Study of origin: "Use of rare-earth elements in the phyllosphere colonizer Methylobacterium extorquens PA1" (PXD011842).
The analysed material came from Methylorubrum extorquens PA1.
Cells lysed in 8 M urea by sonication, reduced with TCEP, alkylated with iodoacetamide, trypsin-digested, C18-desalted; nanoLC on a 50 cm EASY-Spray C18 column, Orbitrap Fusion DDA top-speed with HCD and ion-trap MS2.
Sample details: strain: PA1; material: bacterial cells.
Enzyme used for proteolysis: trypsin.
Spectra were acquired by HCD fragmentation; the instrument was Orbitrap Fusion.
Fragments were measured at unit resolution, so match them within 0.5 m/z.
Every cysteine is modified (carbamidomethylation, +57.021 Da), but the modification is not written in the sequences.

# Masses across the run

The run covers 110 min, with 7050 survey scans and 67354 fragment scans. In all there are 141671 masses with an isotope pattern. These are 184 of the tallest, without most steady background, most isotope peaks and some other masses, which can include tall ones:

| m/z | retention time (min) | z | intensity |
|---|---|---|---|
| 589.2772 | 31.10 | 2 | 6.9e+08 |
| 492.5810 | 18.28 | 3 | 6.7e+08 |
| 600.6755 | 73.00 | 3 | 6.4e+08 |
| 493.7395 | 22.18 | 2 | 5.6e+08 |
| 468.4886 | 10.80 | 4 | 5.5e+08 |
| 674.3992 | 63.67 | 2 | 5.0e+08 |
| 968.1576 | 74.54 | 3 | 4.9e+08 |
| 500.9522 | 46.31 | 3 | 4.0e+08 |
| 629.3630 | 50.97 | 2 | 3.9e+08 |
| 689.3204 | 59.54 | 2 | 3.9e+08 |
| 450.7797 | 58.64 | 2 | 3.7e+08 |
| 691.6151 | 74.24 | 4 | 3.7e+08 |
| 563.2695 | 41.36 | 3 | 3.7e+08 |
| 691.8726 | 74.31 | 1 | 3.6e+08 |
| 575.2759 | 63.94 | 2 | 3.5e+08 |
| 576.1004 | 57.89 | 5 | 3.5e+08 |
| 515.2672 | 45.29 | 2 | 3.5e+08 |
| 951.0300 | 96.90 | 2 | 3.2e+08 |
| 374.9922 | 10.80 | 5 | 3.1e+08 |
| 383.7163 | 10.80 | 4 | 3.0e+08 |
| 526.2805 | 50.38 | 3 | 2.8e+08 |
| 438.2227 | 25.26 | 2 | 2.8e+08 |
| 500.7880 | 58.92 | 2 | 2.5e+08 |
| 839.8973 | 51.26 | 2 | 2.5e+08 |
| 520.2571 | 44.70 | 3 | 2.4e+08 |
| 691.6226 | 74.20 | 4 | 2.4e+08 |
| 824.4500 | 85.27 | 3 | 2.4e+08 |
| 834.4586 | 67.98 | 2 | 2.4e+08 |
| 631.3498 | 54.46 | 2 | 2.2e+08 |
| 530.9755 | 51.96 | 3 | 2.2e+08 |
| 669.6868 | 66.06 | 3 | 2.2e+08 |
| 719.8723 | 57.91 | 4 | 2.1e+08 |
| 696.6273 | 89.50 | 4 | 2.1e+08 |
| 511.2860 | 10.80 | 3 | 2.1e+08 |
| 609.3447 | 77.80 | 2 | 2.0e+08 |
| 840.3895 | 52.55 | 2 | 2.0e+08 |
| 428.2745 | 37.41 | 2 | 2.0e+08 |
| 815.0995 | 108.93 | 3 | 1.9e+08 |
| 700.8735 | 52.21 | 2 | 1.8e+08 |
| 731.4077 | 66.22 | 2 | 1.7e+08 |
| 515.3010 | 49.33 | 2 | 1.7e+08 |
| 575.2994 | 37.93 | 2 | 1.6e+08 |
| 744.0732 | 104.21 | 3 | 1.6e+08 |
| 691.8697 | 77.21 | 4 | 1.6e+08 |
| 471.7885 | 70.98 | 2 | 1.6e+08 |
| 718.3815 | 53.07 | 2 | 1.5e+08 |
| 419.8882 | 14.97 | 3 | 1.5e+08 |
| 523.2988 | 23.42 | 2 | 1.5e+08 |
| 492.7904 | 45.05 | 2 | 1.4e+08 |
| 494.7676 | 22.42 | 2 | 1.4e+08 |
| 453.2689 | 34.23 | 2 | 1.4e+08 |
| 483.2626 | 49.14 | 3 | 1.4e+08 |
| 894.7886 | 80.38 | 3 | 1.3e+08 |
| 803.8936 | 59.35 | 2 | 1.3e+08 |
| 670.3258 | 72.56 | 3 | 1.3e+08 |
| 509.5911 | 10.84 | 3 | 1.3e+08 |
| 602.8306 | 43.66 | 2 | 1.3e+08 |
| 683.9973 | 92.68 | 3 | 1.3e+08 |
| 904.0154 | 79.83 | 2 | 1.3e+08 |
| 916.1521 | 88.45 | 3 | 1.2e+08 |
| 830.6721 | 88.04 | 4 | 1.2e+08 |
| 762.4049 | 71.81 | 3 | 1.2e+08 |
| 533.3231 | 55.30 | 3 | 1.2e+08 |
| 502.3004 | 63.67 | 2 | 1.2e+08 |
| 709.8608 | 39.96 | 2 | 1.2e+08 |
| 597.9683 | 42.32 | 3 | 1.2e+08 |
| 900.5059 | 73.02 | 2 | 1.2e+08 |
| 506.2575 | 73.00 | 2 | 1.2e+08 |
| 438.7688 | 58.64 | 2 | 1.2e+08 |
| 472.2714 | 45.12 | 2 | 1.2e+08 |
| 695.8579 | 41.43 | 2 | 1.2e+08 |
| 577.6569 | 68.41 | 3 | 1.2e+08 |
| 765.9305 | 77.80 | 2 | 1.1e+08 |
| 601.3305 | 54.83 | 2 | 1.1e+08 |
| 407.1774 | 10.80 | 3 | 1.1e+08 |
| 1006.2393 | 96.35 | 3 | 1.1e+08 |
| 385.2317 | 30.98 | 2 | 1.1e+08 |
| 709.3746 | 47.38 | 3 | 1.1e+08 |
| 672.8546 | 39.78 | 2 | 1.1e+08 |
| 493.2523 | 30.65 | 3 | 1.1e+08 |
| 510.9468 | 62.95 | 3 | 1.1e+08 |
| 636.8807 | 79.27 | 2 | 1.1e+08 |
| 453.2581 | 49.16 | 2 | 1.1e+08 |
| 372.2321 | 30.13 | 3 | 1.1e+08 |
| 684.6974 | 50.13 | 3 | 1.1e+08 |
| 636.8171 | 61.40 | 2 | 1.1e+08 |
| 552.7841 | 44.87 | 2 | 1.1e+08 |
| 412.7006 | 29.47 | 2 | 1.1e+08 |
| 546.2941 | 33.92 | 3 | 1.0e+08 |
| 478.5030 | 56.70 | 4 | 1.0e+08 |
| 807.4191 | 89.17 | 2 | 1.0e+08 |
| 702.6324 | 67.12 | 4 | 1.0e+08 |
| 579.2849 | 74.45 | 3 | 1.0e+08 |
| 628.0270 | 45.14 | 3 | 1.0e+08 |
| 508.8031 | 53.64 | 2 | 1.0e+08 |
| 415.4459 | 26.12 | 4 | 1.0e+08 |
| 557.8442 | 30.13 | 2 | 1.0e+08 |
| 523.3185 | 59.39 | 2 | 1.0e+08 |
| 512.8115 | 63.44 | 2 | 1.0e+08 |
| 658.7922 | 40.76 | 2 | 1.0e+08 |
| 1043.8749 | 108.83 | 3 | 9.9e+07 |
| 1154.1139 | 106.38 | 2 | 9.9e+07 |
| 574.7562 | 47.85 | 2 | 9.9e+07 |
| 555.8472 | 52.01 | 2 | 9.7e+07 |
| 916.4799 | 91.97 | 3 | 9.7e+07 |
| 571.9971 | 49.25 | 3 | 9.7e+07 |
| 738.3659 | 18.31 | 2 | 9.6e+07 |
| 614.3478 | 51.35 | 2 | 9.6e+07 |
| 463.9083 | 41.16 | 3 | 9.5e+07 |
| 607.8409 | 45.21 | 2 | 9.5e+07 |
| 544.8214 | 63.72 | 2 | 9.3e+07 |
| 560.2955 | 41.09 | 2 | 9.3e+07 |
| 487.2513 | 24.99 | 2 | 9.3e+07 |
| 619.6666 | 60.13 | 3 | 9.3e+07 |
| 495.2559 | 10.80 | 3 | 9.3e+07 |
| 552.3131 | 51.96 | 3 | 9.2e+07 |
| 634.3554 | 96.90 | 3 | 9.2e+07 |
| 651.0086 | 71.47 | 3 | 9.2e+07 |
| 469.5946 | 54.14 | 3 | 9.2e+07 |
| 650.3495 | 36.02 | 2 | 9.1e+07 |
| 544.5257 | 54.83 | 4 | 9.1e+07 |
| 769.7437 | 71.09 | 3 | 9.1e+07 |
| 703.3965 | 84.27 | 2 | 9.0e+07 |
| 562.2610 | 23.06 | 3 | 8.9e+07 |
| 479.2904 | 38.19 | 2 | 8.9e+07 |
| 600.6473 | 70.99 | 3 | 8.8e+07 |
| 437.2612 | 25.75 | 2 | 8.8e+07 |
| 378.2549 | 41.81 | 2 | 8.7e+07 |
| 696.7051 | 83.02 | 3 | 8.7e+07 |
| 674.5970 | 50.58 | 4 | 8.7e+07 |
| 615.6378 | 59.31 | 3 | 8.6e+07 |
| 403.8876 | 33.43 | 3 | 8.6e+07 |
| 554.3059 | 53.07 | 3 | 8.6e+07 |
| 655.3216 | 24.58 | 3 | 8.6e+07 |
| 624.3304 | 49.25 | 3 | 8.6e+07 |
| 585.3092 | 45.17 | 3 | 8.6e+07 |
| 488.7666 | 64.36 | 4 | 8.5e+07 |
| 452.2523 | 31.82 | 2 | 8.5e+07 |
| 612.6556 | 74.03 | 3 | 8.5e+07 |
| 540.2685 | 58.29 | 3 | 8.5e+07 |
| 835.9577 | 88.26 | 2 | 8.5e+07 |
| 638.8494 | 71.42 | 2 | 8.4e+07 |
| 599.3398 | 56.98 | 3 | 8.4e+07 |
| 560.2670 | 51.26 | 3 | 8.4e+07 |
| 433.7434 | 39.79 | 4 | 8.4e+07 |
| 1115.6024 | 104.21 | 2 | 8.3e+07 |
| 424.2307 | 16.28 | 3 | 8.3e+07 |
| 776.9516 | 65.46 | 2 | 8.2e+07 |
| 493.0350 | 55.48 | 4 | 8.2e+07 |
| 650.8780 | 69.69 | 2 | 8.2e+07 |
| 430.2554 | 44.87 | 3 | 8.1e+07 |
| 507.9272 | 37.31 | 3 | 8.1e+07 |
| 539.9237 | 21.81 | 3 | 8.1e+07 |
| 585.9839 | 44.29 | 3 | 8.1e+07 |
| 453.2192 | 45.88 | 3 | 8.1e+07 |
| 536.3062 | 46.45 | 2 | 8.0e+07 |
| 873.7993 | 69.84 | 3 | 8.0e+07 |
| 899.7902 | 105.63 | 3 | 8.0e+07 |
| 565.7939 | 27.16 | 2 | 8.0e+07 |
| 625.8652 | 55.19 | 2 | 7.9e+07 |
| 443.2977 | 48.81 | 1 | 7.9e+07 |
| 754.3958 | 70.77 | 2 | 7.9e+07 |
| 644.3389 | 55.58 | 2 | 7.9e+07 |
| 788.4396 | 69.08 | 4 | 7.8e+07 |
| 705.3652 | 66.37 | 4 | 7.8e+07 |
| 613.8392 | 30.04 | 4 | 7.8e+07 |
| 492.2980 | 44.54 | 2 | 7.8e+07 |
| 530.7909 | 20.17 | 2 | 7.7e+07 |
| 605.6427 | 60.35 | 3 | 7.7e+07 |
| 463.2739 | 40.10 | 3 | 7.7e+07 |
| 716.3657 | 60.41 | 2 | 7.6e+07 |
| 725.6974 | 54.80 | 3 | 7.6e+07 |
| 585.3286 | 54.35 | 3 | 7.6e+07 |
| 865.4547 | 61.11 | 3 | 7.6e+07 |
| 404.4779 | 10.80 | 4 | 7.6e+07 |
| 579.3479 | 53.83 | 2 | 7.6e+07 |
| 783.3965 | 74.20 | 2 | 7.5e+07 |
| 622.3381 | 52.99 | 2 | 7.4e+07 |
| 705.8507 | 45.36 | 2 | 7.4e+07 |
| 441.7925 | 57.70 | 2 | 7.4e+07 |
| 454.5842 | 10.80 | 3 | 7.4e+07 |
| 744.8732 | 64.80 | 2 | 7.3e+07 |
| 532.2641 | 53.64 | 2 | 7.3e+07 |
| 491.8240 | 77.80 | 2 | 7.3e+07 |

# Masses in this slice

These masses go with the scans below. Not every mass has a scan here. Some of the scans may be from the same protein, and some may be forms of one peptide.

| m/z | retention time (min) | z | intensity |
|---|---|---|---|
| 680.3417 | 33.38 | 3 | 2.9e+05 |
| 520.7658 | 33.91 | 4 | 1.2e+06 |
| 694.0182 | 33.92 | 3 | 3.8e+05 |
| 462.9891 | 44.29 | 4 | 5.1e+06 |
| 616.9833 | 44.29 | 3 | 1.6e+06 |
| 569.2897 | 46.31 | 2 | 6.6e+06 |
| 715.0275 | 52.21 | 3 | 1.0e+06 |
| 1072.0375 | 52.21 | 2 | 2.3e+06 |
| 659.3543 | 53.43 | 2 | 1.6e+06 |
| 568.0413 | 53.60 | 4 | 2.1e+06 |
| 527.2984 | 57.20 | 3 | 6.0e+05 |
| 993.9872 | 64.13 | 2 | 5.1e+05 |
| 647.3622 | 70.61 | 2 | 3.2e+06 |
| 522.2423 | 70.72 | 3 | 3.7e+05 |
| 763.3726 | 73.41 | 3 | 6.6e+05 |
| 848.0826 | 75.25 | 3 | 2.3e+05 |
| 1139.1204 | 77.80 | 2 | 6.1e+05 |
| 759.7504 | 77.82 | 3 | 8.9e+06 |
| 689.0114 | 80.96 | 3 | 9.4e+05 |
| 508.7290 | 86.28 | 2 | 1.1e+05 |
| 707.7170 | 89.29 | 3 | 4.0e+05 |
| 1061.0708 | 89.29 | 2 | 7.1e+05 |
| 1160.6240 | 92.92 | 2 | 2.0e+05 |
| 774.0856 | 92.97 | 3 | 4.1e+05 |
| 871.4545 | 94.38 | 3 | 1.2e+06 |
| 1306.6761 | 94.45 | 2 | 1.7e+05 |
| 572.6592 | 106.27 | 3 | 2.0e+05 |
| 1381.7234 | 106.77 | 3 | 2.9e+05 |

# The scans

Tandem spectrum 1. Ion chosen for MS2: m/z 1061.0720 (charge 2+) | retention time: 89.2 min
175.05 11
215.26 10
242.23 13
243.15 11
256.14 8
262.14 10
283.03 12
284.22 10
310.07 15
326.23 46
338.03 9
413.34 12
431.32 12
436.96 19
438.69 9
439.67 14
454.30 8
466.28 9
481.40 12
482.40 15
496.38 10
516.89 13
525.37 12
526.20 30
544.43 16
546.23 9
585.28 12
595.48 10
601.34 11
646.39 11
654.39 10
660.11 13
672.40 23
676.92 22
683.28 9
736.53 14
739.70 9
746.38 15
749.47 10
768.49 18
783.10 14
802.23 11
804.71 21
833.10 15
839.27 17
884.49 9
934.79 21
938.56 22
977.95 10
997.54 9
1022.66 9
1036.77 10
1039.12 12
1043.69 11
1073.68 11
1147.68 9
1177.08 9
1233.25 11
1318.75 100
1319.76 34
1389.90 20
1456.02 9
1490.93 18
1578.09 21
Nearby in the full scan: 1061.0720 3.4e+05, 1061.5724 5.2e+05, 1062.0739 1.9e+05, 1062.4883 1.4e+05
Proposed sequence: ELTLSSTAPALVYEEGSLIK [90%]
Protein: Ribonuclease E (rne, B7KYL2, Methylorubrum extorquens)
Matched peaks:
646.39	y6
938.56	y8
1318.75	y12
660.11	y12(2+)
1389.90	y13
1490.93	y14
1578.09	y15
833.10	y16(2+)
544.43	b5
242.23	y2-H2O
326.23	b3-H2O
215.26	a2
1319.76	y12+i

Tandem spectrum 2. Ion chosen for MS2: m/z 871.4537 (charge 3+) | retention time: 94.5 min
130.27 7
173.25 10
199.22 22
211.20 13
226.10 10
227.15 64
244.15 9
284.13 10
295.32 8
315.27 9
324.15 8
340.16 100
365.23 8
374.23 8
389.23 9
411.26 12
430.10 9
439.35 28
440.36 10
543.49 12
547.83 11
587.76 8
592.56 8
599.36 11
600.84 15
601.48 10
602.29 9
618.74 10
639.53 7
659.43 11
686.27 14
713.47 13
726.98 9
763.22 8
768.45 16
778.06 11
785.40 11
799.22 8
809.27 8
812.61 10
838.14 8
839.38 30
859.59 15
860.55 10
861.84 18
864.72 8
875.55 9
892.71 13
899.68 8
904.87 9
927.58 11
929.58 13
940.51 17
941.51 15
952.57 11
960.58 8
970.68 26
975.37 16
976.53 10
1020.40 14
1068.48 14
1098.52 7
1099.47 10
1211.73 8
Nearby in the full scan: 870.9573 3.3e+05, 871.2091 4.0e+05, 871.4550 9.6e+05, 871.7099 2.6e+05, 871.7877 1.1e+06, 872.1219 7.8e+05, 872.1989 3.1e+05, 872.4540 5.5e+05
Proposed sequence: ILLVPLYPQYAAATSATACDQAFK [90%]
Protein: Ferrochelatase (hemH, A0AAX3WL88, Methylorubrum extorquens)
Matched peaks:
365.23	y3
768.45	y6
839.38	y7
940.51	y8
1098.52	y10
227.15	b2
340.16	b3
439.35	b4
812.61	b7
130.27	y1-NH3
199.22	a2
440.36	b4+i

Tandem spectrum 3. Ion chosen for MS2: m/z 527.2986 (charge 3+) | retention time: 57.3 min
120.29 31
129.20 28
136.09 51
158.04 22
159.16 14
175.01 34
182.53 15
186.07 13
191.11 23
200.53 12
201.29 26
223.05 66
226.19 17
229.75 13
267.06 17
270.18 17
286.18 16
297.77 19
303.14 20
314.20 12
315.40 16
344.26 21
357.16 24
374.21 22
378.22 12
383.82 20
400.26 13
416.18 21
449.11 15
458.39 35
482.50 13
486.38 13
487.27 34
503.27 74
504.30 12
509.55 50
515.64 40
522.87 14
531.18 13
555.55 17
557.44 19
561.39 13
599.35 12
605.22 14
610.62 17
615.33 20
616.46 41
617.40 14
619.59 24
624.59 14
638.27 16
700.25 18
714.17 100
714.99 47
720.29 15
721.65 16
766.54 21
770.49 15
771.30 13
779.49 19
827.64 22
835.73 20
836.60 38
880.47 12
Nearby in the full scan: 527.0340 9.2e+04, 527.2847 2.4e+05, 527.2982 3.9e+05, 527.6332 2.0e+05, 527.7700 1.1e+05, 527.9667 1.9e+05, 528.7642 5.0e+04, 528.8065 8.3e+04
Proposed sequence: GTKGAALTTYLSLAGR [99%]
Protein: Ribonuclease E (rne, B7KYL2, Methylorubrum extorquens)
Matched peaks:
175.01	y1
303.14	y3
416.18	y4
503.27	y5
616.46	y6
779.49	y7
880.47	y8
344.26	b4
599.35	b7
700.25	b8
158.04	y1-NH3
136.09	imm(Y)
504.30	y5+i
617.40	y6+i

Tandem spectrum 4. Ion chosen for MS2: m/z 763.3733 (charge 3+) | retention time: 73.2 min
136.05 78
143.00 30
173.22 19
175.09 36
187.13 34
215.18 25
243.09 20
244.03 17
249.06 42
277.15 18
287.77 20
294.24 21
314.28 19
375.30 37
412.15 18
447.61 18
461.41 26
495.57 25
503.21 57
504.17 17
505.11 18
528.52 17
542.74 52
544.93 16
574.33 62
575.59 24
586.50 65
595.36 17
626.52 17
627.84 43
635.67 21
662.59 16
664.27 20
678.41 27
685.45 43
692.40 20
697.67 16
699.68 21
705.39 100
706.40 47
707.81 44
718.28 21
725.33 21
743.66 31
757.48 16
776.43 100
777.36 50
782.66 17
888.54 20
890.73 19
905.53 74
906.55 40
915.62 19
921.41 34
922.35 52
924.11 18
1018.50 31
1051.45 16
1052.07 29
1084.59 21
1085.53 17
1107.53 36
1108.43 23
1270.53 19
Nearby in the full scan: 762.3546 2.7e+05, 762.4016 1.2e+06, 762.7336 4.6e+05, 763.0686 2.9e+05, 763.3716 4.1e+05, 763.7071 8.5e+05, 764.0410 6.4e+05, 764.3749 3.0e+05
Proposed sequence: VSPPYHDDPVYIEAMAQSIR [99%]
Protein: Ferrochelatase (hemH, A0AAX3WL88, Methylorubrum extorquens)
Matched peaks:
175.09	y1
375.30	y3
503.21	y4
574.33	y5
287.77	y5(2+)
705.39	y6
776.43	y7
905.53	y8
1018.50	y9
1051.45	y18(2+)
187.13	b2
1107.53	b10
1270.53	b11
635.67	b11(2+)
692.40	b12(2+)
888.54	y8-NH3
136.05	imm(Y)
504.17	y4+i
706.40	y6+i
777.36	y7+i
906.55	y8+i
1108.43	b10+i

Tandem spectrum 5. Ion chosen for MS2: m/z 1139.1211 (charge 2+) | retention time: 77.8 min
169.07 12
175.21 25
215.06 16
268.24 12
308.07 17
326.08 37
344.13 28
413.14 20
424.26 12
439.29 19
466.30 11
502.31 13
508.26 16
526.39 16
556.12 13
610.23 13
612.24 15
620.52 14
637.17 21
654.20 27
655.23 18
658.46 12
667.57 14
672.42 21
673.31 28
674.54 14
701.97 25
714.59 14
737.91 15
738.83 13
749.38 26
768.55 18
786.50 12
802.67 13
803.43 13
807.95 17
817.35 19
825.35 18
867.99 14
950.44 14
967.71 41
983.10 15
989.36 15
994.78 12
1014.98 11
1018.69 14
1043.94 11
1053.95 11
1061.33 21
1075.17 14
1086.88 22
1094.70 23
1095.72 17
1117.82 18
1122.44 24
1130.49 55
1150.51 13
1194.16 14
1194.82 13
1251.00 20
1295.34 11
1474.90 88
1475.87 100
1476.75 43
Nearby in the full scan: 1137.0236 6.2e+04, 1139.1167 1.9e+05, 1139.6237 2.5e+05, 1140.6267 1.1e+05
Compared with scan 1, the neutral mass is about 156.10 Da heavier. Shifted by that mass, divided by the ion's charge: that scan's y6 to 802.67 (y7 here), y8 to 1094.70 (y9 here), y12 to 1474.90 (y13 here), y12(2+) to 737.91 (y13(2+) here).
Proposed sequence: ELTLSSTAPALVYEEGSLIKR [90%]
Protein: Ribonuclease E (rne, B7KYL2, Methylorubrum extorquens)
Matched peaks:
175.21	y1
802.67	y7
1094.70	y9
654.20	y11(2+)
1474.90	y13
737.91	y13(2+)
967.71	y18(2+)
344.13	b3
1475.87	b14
439.29	b4-H2O
526.39	b5-H2O
1130.49	prec-H2O(2+)
1095.72	y9+i
1476.75	b14+i

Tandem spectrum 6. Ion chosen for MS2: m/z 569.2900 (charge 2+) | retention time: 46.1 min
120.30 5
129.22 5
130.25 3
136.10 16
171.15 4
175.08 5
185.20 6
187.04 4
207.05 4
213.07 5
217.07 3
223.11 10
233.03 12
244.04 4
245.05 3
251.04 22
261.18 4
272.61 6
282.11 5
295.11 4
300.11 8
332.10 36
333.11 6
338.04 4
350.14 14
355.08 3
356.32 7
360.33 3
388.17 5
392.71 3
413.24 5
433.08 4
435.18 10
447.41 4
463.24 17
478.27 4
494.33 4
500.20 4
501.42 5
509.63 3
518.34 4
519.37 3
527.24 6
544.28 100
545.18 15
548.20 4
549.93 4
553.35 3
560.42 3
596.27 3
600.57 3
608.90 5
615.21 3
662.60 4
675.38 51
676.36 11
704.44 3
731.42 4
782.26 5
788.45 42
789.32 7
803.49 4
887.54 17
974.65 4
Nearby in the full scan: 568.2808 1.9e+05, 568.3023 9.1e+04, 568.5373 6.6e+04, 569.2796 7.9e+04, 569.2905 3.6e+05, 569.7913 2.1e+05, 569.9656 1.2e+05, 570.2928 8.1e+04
Proposed sequence: YSVLMPNTGR [99%]
Protein: Ribonuclease E (rne, B7KYL2, Methylorubrum extorquens)
Matched peaks:
175.08	y1
447.41	y4
544.28	y5
675.38	y6
788.45	y7
887.54	y8
974.65	y9
251.04	b2
350.14	b3
463.24	b4
527.24	y5-NH3
233.03	b2-H2O
332.10	b3-H2O
223.11	a2
435.18	a4 or y8-H2O(2+)
545.18	y5+i
676.36	y6+i
789.32	y7+i

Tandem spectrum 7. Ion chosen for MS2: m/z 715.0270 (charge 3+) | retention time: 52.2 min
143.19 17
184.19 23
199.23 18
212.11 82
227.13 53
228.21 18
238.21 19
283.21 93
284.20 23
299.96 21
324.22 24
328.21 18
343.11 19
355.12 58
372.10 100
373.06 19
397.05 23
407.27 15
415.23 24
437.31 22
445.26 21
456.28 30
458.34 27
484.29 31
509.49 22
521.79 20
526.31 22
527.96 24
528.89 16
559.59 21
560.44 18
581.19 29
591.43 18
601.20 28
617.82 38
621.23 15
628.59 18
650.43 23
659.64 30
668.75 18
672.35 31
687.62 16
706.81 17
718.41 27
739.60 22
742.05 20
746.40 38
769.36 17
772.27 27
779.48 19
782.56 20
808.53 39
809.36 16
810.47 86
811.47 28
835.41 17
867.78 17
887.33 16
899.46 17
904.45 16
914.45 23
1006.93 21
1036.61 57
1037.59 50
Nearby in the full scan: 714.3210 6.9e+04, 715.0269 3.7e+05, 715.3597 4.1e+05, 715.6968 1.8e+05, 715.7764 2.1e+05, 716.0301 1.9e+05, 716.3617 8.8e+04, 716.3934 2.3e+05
Proposed sequence: RTPEPGTAPEPTTPEPLPNAA [90%]
Protein: Acetyl-coenzyme A carboxylase carboxyl transferase subunit beta (accD, A9VWE8, Methylorubrum extorquens)
Matched peaks:
372.10	y4
808.53	y8
355.12	b3
484.29	b4
581.19	b5
739.60	b7
810.47	b8
1036.61	b10
617.82	b12(2+)
668.75	b13(2+)
143.19	y2-H2O
373.06	y4+i
809.36	y8+i
811.47	b8+i

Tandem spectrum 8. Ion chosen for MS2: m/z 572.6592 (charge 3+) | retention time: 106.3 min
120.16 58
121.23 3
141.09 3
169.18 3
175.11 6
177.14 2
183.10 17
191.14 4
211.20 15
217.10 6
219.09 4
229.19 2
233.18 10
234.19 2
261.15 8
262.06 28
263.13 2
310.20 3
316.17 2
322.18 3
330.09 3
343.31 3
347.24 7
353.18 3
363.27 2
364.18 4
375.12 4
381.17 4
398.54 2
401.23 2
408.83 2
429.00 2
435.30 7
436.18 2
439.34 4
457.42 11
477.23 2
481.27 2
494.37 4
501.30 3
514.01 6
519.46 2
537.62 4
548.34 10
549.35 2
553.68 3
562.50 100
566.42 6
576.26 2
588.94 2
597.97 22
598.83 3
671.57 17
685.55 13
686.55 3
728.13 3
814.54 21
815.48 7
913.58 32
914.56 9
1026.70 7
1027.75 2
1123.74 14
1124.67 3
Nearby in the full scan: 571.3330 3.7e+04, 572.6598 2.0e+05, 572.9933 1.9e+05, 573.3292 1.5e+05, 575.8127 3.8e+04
Proposed sequence: GGFLFAPIVEHLLFR [99%]
Protein: Plasmid encoded RepA protein (KEC54_22070, A0AAX3WCW9, Methylorubrum extorquens)
Matched peaks:
175.11	y1
322.18	y2
435.30	y3
548.34	y4
685.55	y5
814.54	y6
913.58	y7
457.42	y7(2+)
1026.70	y8
514.01	y8(2+)
1123.74	y9
562.50	y9(2+)
597.97	y10(2+)
671.57	y11(2+)
728.13	y12(2+)
262.06	b3
588.94	y10-H2O(2+)
347.24	a4
120.16	imm(F)
436.18	y3+i
549.35	y4+i
686.55	y5+i
815.48	y6+i
914.56	y7+i
1027.75	y8+i
1124.67	y9+i

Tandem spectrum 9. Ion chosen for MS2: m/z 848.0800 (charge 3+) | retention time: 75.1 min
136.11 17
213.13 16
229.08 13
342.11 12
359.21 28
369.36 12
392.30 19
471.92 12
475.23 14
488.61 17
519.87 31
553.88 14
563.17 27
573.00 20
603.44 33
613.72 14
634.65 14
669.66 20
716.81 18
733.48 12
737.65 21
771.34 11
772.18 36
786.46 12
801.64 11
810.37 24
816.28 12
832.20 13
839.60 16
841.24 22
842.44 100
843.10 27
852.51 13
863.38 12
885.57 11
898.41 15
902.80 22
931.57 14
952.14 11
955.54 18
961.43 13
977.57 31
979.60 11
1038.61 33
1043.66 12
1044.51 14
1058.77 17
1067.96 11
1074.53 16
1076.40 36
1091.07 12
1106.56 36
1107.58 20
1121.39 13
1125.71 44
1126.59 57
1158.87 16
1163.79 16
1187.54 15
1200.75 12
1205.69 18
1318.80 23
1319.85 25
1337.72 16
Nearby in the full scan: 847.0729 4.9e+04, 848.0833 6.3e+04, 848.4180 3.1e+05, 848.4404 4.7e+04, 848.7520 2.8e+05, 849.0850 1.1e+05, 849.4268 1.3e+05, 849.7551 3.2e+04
Proposed sequence: DLYNKDLDEVLVSGEDAYREAK [99%]
Protein: Ribonuclease E (rne, B7KYL2, Methylorubrum extorquens)
Matched peaks:
369.36	y6(2+)
852.51	y7
1038.61	y9
519.87	y9(2+)
1125.71	y10
1337.72	y12
669.66	y12(2+)
841.24	y15(2+)
1076.40	y19(2+)
772.18	y20(3+)
229.08	b2
392.30	b3
977.57	b8
1106.56	b9
553.88	b9(2+)
1205.69	b10
603.44	b10(2+)
1318.80	b11
832.20	y15-H2O(2+)
842.44	prec-H2O(3+)
136.11	imm(Y)

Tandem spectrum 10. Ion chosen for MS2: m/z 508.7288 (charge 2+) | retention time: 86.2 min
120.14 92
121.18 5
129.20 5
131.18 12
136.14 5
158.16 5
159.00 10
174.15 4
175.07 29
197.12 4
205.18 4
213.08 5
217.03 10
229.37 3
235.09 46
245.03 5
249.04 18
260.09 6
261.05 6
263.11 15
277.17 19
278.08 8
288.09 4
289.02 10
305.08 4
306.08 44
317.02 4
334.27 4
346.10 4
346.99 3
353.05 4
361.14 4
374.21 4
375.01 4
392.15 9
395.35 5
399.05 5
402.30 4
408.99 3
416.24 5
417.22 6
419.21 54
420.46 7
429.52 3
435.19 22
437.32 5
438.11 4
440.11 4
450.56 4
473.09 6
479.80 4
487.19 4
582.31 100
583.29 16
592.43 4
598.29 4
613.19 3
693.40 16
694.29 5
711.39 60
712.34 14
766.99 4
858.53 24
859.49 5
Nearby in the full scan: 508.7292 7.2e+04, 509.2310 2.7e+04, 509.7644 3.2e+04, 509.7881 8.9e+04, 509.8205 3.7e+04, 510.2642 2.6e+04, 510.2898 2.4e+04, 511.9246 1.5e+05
Proposed sequence: (+43.01)-DFEYLMR [90%]
Protein: Ribonuclease E (rne, B7KYL2, Methylorubrum extorquens)
Matched peaks:
175.07	y1
419.21	y3
582.31	y4
711.39	y5
858.53	y6
159.00	b1
435.19	b3
598.29	b4
158.16	y1-NH3
402.30	y3-NH3
417.22	b3-H2O
131.18	a1
289.02	b2-NH3 or y2-NH3
306.08	b2 or y2
693.40	y5-H2O or b5-H2O
120.14	imm(F)
136.14	imm(Y)
583.29	y4+i
712.34	y5+i
859.49	y6+i

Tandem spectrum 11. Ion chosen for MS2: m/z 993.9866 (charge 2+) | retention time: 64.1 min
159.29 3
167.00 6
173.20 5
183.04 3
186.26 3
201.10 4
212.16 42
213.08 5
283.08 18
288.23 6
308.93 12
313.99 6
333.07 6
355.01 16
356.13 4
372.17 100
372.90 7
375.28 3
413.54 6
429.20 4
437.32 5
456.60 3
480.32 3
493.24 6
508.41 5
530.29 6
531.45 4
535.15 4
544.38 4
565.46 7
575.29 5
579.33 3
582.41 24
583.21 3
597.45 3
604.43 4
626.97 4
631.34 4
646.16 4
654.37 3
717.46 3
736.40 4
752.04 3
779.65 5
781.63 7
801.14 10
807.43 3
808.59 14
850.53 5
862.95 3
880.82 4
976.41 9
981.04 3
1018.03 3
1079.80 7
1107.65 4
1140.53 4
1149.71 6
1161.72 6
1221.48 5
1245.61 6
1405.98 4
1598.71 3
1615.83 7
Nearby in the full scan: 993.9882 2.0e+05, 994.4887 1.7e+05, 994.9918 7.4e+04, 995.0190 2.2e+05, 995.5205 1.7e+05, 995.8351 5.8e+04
Against scan 7, this peptide measures about 156.10 Da lighter. Shared peaks include that scan's y4 and y8. Moved by the same mass: that scan's b8 to 654.37 (b7 here).
Proposed sequence: TPEPGTAPEPTTPEPLPNAA [90%]
Protein: Acetyl-coenzyme A carboxylase carboxyl transferase subunit beta (accD, A9VWE8, Methylorubrum extorquens)
Matched peaks:
372.17	y4
582.41	y6
808.59	y8
1107.65	y11
654.37	b7
1615.83	b16
355.01	y4-NH3
1161.72	b12-H2O
356.13	y4-NH3+i

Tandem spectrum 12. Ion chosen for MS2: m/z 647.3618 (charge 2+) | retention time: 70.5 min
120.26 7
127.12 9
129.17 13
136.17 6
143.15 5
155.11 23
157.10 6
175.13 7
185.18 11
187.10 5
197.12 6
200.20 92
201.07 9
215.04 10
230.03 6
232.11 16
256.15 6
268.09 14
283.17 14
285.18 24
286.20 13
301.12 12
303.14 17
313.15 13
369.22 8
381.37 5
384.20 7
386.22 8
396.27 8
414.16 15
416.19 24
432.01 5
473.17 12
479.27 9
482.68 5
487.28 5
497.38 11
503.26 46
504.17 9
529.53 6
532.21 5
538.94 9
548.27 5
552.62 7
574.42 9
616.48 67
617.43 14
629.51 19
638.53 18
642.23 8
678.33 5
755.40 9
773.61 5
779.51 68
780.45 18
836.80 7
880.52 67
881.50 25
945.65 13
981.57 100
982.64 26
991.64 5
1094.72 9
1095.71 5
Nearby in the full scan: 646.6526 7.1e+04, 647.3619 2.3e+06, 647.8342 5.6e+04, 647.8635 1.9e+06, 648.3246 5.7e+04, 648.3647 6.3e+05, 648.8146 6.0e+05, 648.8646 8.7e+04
Compared with scan 3, the neutral mass is about 286.16 Da lighter. Shared peaks include that scan's y1, y3, y4, y5, y6, y7 and y8. Shifted by that mass: that scan's b7 to 313.15 (b4 here), b8 to 414.16 (b5 here).
Proposed sequence: GAALTTYLSLAGR [99%]
Protein: Ribonuclease E (rne, B7KYL2, Methylorubrum extorquens)
Matched peaks:
175.13	y1
232.11	y2
303.14	y3
416.19	y4
503.26	y5
616.48	y6
779.51	y7
880.52	y8
981.57	y9
1094.72	y10
129.17	b2
200.20	b3
313.15	b4
414.16	b5
678.33	b7
991.64	b10
157.10	y1-H2O
215.04	y2-NH3
396.27	b5-H2O
497.38	b6-H2O
773.61	b8-H2O
386.22	a5
487.28	a6
285.18	a4 or y3-H2O
638.53	prec-H2O(2+)
136.17	imm(Y)
504.17	y5+i
617.43	y6+i
780.45	y7+i
881.50	y8+i
982.64	y9+i
1095.71	y10+i

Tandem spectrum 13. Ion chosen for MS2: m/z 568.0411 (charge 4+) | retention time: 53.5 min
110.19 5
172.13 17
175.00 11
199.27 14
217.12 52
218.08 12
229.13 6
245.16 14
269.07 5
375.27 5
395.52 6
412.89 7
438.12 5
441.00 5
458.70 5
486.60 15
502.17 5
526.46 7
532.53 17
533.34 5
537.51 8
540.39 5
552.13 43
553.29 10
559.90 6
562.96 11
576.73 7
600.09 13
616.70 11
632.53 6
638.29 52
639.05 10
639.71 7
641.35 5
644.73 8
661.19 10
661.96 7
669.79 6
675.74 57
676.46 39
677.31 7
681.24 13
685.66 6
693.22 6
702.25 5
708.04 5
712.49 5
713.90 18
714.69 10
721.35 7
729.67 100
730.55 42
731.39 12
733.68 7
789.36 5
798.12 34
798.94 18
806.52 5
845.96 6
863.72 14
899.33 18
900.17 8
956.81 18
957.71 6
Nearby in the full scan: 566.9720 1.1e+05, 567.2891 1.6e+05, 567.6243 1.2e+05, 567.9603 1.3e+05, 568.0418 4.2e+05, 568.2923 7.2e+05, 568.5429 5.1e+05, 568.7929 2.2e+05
Proposed sequence: MLIDAMHPEETRVVTVQGSR [99%]
Protein: Ribonuclease E (rne, B7KYL2, Methylorubrum extorquens)
Matched peaks:
175.00	y1
552.13	y10(2+)
616.70	y11(2+)
681.24	y12(2+)
729.67	y13(2+)
798.12	y14(2+)
532.53	y14(3+)
863.72	y15(2+)
899.33	y16(2+)
956.81	y17(2+)
638.29	y17(3+)
675.74	y18(3+)
245.16	b2
217.12	a2
110.19	imm(H)

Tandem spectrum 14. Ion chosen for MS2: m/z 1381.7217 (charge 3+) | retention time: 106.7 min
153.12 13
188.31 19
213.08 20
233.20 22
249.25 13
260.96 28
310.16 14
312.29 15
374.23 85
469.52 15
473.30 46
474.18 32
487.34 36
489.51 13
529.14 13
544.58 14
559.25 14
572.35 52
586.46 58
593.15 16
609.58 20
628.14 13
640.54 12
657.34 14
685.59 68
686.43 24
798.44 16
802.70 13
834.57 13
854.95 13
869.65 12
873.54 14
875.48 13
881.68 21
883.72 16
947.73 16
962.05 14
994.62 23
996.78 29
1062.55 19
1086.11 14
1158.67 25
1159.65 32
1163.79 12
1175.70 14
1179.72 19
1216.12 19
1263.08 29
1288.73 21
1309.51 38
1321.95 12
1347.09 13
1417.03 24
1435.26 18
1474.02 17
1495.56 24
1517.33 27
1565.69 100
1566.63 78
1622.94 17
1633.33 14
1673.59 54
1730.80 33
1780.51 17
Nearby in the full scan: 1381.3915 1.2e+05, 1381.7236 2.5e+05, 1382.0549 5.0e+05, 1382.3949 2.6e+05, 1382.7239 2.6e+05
Proposed sequence: LPYIVVLTNPTTGGVTASYAMLGDVHLAEPGALICFAGPR(+0.98) [25%] or LPYIVVLTN(+0.98)PTTGGVTASYAMLGDVHLAEPGALICFAGPR [5%]
Protein: Acetyl-coenzyme A carboxylase carboxyl transferase subunit beta (accD, A9VWE8, Methylorubrum extorquens), if the peptide is right
Matched peaks (top candidate):
1062.55	y10
1159.65	y11
1288.73	y12
854.95	y16(2+)
1309.51	y25(2+)
873.54	y25(3+)
1517.33	y30(2+)
1565.69	y31(2+)
1622.94	y32(2+)
1673.59	y33(2+)
374.23	b3
487.34	b4
586.46	b5
798.44	b7
312.29	y3-H2O
881.68	b8-H2O
685.59	b6 or b13(2+)

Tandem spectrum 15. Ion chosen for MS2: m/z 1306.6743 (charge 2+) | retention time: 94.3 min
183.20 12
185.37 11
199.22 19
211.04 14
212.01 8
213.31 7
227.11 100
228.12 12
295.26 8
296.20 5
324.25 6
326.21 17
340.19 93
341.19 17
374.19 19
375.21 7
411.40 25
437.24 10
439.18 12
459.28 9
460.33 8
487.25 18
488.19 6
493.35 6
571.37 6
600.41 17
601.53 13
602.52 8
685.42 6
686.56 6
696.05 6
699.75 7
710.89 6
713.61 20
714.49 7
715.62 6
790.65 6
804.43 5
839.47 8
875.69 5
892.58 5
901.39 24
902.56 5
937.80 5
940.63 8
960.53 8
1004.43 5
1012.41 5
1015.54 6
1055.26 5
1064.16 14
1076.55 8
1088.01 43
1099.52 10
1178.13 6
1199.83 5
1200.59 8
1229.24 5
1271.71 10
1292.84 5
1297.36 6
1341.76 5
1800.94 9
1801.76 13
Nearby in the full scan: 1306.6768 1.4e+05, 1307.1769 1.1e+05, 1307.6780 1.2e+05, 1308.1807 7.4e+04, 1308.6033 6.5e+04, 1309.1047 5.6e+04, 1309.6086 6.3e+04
The same neutral mass as scan 2, at another charge and at about the same time. Recurring here: scan 2's b2, b3, b4 and y7.
Proposed sequence: ILLVPLYPQYAAATSATACDQAFK [90%]
Protein: Ferrochelatase (hemH, A0AAX3WL88, Methylorubrum extorquens)
Matched peaks:
493.35	y4
839.47	y7
1800.94	y17
901.39	y17(2+)
1088.01	y20(2+)
227.11	b2
340.19	b3
439.18	b4
1200.59	b10
1271.71	b11
199.22	a2
411.40	a4

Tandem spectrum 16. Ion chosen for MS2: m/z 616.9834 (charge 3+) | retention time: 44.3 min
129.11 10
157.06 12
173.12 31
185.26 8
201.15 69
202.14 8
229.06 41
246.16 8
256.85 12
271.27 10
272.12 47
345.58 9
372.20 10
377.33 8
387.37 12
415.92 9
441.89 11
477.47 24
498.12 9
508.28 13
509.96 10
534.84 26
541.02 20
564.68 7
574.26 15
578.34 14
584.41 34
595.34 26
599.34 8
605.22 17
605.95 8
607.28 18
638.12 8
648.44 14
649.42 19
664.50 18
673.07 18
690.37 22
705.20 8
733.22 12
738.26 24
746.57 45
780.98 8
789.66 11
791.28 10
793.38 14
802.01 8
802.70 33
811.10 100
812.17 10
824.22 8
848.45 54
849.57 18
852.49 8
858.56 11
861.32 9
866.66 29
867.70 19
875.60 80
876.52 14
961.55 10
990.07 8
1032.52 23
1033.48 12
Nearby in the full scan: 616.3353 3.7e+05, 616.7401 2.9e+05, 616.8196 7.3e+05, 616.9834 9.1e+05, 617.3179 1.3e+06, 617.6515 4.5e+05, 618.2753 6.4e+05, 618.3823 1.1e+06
Proposed sequence: VEEFDFEAANRRPLR [99%]
Protein: Ribonuclease E (rne, B7KYL2, Methylorubrum extorquens)
Matched peaks:
541.02	y4
811.10	y6
441.89	y7(2+)
477.47	y8(2+)
673.07	y11(2+)
746.57	y12(2+)
875.60	y14(2+)
229.06	b2
780.98	b13(2+)
812.17	y6+i

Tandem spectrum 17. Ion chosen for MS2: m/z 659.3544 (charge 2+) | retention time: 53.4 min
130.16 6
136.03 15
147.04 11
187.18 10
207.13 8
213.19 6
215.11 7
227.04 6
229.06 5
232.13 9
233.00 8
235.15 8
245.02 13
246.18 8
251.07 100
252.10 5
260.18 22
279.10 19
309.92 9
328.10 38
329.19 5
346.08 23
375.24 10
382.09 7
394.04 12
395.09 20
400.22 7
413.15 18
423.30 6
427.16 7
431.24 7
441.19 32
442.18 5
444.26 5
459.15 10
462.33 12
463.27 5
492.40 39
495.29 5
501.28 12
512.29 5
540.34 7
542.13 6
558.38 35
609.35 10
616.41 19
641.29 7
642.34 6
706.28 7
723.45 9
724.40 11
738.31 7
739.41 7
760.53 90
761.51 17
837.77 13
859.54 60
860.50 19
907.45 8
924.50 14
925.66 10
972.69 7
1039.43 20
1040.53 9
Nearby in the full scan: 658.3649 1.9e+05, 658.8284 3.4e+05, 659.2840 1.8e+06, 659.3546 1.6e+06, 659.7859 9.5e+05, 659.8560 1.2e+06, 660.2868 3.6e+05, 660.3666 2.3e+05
Proposed sequence: EDTIVTTGGLVGR [99%]
Protein: Sec translocon accessory complex subunit YajC (yajC, A0A1S1PBT6, Methylorubrum extorquens)
Matched peaks:
232.13	y2
444.26	y4
501.28	y5
760.53	y8
859.54	y9
972.69	y10
245.02	b2
346.08	b3
459.15	b4
215.11	y2-NH3
227.04	b2-H2O
328.10	b3-H2O
441.19	b4-H2O
431.24	a4
558.38	y6 or b5
442.18	b4-H2O+i
761.51	y8+i
860.50	y9+i

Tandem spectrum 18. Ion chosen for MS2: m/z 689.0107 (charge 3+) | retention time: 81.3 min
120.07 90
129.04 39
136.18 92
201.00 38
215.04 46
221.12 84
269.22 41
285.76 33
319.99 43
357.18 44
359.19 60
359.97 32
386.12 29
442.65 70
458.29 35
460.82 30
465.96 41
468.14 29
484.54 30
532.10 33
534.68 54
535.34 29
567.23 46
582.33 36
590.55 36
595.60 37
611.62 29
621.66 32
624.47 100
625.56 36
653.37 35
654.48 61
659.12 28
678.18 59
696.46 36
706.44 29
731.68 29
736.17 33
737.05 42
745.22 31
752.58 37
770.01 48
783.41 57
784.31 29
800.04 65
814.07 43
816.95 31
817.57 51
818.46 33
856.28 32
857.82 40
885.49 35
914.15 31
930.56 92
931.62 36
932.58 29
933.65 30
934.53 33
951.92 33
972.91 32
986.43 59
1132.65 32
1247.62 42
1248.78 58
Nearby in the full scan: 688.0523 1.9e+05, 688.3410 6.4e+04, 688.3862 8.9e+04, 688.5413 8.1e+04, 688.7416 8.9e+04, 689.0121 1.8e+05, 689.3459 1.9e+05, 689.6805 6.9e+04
Proposed sequence: YGVEQQLDAMFSTHVALR [99%]
Protein: Ribonuclease E (rne, B7KYL2, Methylorubrum extorquens)
Matched peaks:
359.19	y3
458.29	y4
696.46	y6
783.41	y7
930.56	y8
1132.65	y10
567.23	y10(2+)
1247.62	y11
624.47	y11(2+)
745.22	y13(2+)
951.92	y17(2+)
221.12	b2
120.07	imm(F)
136.18	imm(Y)
784.31	y7+i
931.62	y8+i

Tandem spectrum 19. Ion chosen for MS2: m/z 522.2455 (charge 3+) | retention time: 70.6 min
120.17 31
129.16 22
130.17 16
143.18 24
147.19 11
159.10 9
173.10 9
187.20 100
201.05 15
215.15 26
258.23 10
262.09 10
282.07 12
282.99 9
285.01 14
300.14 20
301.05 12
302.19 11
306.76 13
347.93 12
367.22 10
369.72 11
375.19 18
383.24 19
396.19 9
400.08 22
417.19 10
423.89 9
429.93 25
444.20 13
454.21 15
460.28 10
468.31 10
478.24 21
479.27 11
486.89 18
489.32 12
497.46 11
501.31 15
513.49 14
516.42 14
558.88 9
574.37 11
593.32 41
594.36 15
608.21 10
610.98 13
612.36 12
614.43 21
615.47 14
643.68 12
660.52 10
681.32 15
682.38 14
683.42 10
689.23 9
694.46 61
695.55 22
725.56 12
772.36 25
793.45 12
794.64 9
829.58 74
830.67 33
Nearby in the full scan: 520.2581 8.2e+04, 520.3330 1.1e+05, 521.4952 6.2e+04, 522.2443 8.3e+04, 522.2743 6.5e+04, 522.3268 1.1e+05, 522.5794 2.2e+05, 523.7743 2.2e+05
Proposed sequence: HFDPDCVTAFLSR [99%]
Protein: HD domain-containing protein (KEC54_25585, A0AAX3WQN0, Methylorubrum extorquens)
Matched peaks:
262.09	y2
375.19	y3
593.32	y5
694.46	y6
347.93	y6(2+)
793.45	y7
285.01	b2
143.18	b2(2+)
400.08	b3
612.36	b5
306.76	b5(2+)
772.36	b6
486.89	b8(2+)
516.42	prec-H2O(3+)
120.17	imm(F)
594.36	y5+i
695.55	y6+i

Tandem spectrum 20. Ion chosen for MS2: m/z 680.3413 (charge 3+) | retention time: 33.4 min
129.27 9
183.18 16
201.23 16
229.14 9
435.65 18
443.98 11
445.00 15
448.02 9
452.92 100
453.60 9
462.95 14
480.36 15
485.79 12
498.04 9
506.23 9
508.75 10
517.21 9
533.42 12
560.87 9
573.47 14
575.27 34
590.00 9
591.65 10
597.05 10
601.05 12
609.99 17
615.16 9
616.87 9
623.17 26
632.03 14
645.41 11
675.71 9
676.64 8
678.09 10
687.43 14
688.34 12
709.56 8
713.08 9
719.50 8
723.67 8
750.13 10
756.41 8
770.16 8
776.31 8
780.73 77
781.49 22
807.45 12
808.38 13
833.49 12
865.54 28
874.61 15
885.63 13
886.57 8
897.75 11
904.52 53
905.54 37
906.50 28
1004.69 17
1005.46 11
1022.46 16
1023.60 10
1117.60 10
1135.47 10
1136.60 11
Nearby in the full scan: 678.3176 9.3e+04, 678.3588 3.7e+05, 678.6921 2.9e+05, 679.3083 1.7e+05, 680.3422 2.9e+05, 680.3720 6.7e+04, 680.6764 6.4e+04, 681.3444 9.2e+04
Proposed sequence: EVEQNHWVIPGSEHHLK [90%]
Protein: Acetyl-coenzyme A carboxylase carboxyl transferase subunit beta (accD, A9VWE8, Methylorubrum extorquens)
Matched peaks:
807.45	y7
904.52	y8
452.92	y8(2+)
229.14	b2
1022.46	b8
1135.47	b9
616.87	b10(2+)
709.56	a6
645.41	b11(2+) or y5-H2O
905.54	y8+i
1023.60	b8+i

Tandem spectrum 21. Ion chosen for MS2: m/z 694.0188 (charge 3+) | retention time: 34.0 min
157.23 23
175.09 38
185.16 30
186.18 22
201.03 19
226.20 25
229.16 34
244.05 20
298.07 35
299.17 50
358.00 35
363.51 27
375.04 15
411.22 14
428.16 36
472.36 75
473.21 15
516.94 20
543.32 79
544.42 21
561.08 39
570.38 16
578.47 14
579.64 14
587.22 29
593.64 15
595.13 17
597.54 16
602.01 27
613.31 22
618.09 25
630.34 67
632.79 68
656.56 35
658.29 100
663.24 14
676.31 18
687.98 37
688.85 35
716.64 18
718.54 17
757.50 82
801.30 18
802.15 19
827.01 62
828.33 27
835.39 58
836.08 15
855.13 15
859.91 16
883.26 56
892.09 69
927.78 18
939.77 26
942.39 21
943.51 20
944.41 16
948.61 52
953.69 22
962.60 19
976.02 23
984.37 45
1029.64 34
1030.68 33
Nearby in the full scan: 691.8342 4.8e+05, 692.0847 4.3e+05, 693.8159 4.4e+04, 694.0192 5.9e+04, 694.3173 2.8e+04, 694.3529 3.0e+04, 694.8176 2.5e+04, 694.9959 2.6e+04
Proposed sequence: LALIEAEAREEEEHRER [99%]
Protein: Ribonuclease E (rne, B7KYL2, Methylorubrum extorquens)
Matched peaks:
175.09	y1
299.17	y4(2+)
855.13	y6
428.16	y6(2+)
984.37	y7
835.39	y13(2+)
892.09	y14(2+)
595.13	y14(3+)
948.61	y15(2+)
632.79	y15(3+)
656.56	y16(3+)
185.16	b2
298.07	b3
411.22	b4
613.31	b11(2+)
953.69	b16(2+)
157.23	a2 or y1-H2O
687.98	prec-H2O(3+)

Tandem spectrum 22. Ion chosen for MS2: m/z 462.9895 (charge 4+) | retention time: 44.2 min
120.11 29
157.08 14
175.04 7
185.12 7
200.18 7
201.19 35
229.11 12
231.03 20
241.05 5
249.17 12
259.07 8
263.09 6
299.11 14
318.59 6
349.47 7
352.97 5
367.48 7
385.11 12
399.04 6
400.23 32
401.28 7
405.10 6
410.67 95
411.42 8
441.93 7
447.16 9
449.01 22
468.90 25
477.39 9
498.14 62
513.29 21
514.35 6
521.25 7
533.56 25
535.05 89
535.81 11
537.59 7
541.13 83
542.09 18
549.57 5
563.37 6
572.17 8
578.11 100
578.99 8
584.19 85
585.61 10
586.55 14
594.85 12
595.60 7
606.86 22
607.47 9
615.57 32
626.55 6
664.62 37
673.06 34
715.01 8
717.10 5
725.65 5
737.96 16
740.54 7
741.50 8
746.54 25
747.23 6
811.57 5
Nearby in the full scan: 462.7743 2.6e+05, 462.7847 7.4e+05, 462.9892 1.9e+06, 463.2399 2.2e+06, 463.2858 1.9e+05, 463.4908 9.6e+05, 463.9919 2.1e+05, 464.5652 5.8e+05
The same neutral mass as scan 16, at another charge and at about the same time. The peaks in common include scan 16's b2, y6, y7(2+), y8(2+), y11(2+) and y12(2+).
Proposed sequence: VEEFDFEAANRRPLR [99%]
Protein: Ribonuclease E (rne, B7KYL2, Methylorubrum extorquens)
Matched peaks:
175.04	y1
385.11	y3
811.57	y6
441.93	y7(2+)
477.39	y8(2+)
615.57	y10(2+)
410.67	y10(3+)
673.06	y11(2+)
746.54	y12(2+)
498.14	y12(3+)
584.19	y14(3+)
229.11	b2
157.08	y1-H2O
201.19	a2
449.01	b7(2+) or y11(3+)
541.13	y4 or y13(3+)
120.11	imm(F)

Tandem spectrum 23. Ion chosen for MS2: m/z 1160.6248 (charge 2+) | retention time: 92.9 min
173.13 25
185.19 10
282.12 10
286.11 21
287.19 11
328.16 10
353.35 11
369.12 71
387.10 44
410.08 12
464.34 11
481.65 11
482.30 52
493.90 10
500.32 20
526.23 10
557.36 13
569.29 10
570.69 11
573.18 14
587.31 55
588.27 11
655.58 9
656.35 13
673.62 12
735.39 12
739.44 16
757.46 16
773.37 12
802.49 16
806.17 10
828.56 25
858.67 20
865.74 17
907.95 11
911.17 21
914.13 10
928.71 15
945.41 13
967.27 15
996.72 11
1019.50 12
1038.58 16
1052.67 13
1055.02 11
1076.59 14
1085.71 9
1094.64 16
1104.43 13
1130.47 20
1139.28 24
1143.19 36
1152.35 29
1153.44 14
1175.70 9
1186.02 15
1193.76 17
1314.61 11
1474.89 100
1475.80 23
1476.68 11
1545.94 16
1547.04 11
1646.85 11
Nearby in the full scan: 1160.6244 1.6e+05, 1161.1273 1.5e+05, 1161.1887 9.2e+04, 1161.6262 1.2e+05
Compared with scan 5, the neutral mass is about 43.01 Da heavier. Shared peaks include scan 5's y7, y9 and y13. Shifted by that mass: scan 5's b3 to 387.10.
Proposed sequence: (+43.01)-ELTLSSTAPALVYEEGSLIKR [90%]
Protein: Ribonuclease E (rne, B7KYL2, Methylorubrum extorquens)
Matched peaks:
673.62	y6
802.49	y7
1094.64	y9
1193.76	y10
1474.89	y13
1545.94	y14
1646.85	y15
911.17	y17(2+)
173.13	b1
286.11	b2
387.10	b3
500.32	b4
587.31	b5
1076.59	y9-H2O
1175.70	y10-H2O
858.67	y16-H2O(2+)
369.12	b3-H2O
482.30	b4-H2O
569.29	b5-H2O
656.35	b6-H2O
757.46	b7-H2O
588.27	b5+i
1475.80	y13+i
1547.04	y14+i

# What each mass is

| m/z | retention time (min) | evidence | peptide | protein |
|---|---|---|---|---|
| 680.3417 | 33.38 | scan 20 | EVEQNHWVIPGSEHHLK | accD |
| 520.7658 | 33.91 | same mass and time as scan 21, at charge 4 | LALIEAEAREEEEHRER | rne |
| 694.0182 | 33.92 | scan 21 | LALIEAEAREEEEHRER | rne |
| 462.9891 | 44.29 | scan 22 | VEEFDFEAANRRPLR | rne |
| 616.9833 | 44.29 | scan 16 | VEEFDFEAANRRPLR | rne |
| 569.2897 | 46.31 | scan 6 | YSVLMPNTGR | rne |
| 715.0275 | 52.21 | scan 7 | RTPEPGTAPEPTTPEPLPNAA | accD |
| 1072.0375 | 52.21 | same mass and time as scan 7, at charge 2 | RTPEPGTAPEPTTPEPLPNAA | accD |
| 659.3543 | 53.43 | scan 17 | EDTIVTTGGLVGR | yajC |
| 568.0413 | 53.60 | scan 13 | MLIDAMHPEETRVVTVQGSR | rne |
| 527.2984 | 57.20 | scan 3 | GTKGAALTTYLSLAGR | rne |
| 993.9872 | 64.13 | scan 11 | TPEPGTAPEPTTPEPLPNAA | accD |
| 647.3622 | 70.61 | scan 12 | GAALTTYLSLAGR | rne |
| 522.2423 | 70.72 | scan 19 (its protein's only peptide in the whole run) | HFDPDCVTAFLSR | HD domain-containing protein (A0AAX3WQN0) (rests on one peptide) |
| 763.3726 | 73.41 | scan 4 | VSPPYHDDPVYIEAMAQSIR | hemH |
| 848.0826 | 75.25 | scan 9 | DLYNKDLDEVLVSGEDAYREAK | rne |
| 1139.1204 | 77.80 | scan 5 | ELTLSSTAPALVYEEGSLIKR | rne |
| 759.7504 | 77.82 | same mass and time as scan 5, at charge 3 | ELTLSSTAPALVYEEGSLIKR | rne |
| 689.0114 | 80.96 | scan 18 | YGVEQQLDAMFSTHVALR | rne |
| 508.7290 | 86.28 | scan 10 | (+43.01)-DFEYLMR | rne |
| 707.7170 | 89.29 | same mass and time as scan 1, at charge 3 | ELTLSSTAPALVYEEGSLIK | rne |
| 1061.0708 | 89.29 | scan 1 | ELTLSSTAPALVYEEGSLIK | rne |
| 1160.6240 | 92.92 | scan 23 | (+43.01)-ELTLSSTAPALVYEEGSLIKR | rne |
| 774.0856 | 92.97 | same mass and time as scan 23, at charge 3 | (+43.01)-ELTLSSTAPALVYEEGSLIKR | rne |
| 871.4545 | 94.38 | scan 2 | ILLVPLYPQYAAATSATACDQAFK | hemH |
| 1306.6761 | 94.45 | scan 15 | ILLVPLYPQYAAATSATACDQAFK | hemH |
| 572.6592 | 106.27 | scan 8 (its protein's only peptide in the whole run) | GGFLFAPIVEHLLFR | Plasmid encoded RepA protein (A0AAX3WCW9) (rests on one peptide) |
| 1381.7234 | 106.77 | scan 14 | LPYIVVLTNPTTGGVTASYAMLGDVHLAEPGALICFAGPR(+0.98) (only a guess) | accD, if the peptide is right |

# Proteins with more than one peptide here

- Scans 1, 3, 5, 6, 9, 10, 12, 13, 16, 18, 21, 22 and 23: 11 peptides of Ribonuclease E (rne, B7KYL2, Methylorubrum extorquens). These scans cover residues 6-40, 88-104, 378-403, 452-458, 465-485, 489-510 and 537-554 of its 1046 residues.
- Scans 2, 4 and 15: 2 peptides of Ferrochelatase (hemH, A0AAX3WL88, Methylorubrum extorquens). These scans cover residues 153-176 and 189-208 of its 356 residues.
- Scans 7, 11 and 20: 3 peptides of Acetyl-coenzyme A carboxylase carboxyl transferase subunit beta (accD, A9VWE8, Methylorubrum extorquens). These scans cover residues 43-59 and 287-307 of its 307 residues. Scan 14 may belong here too.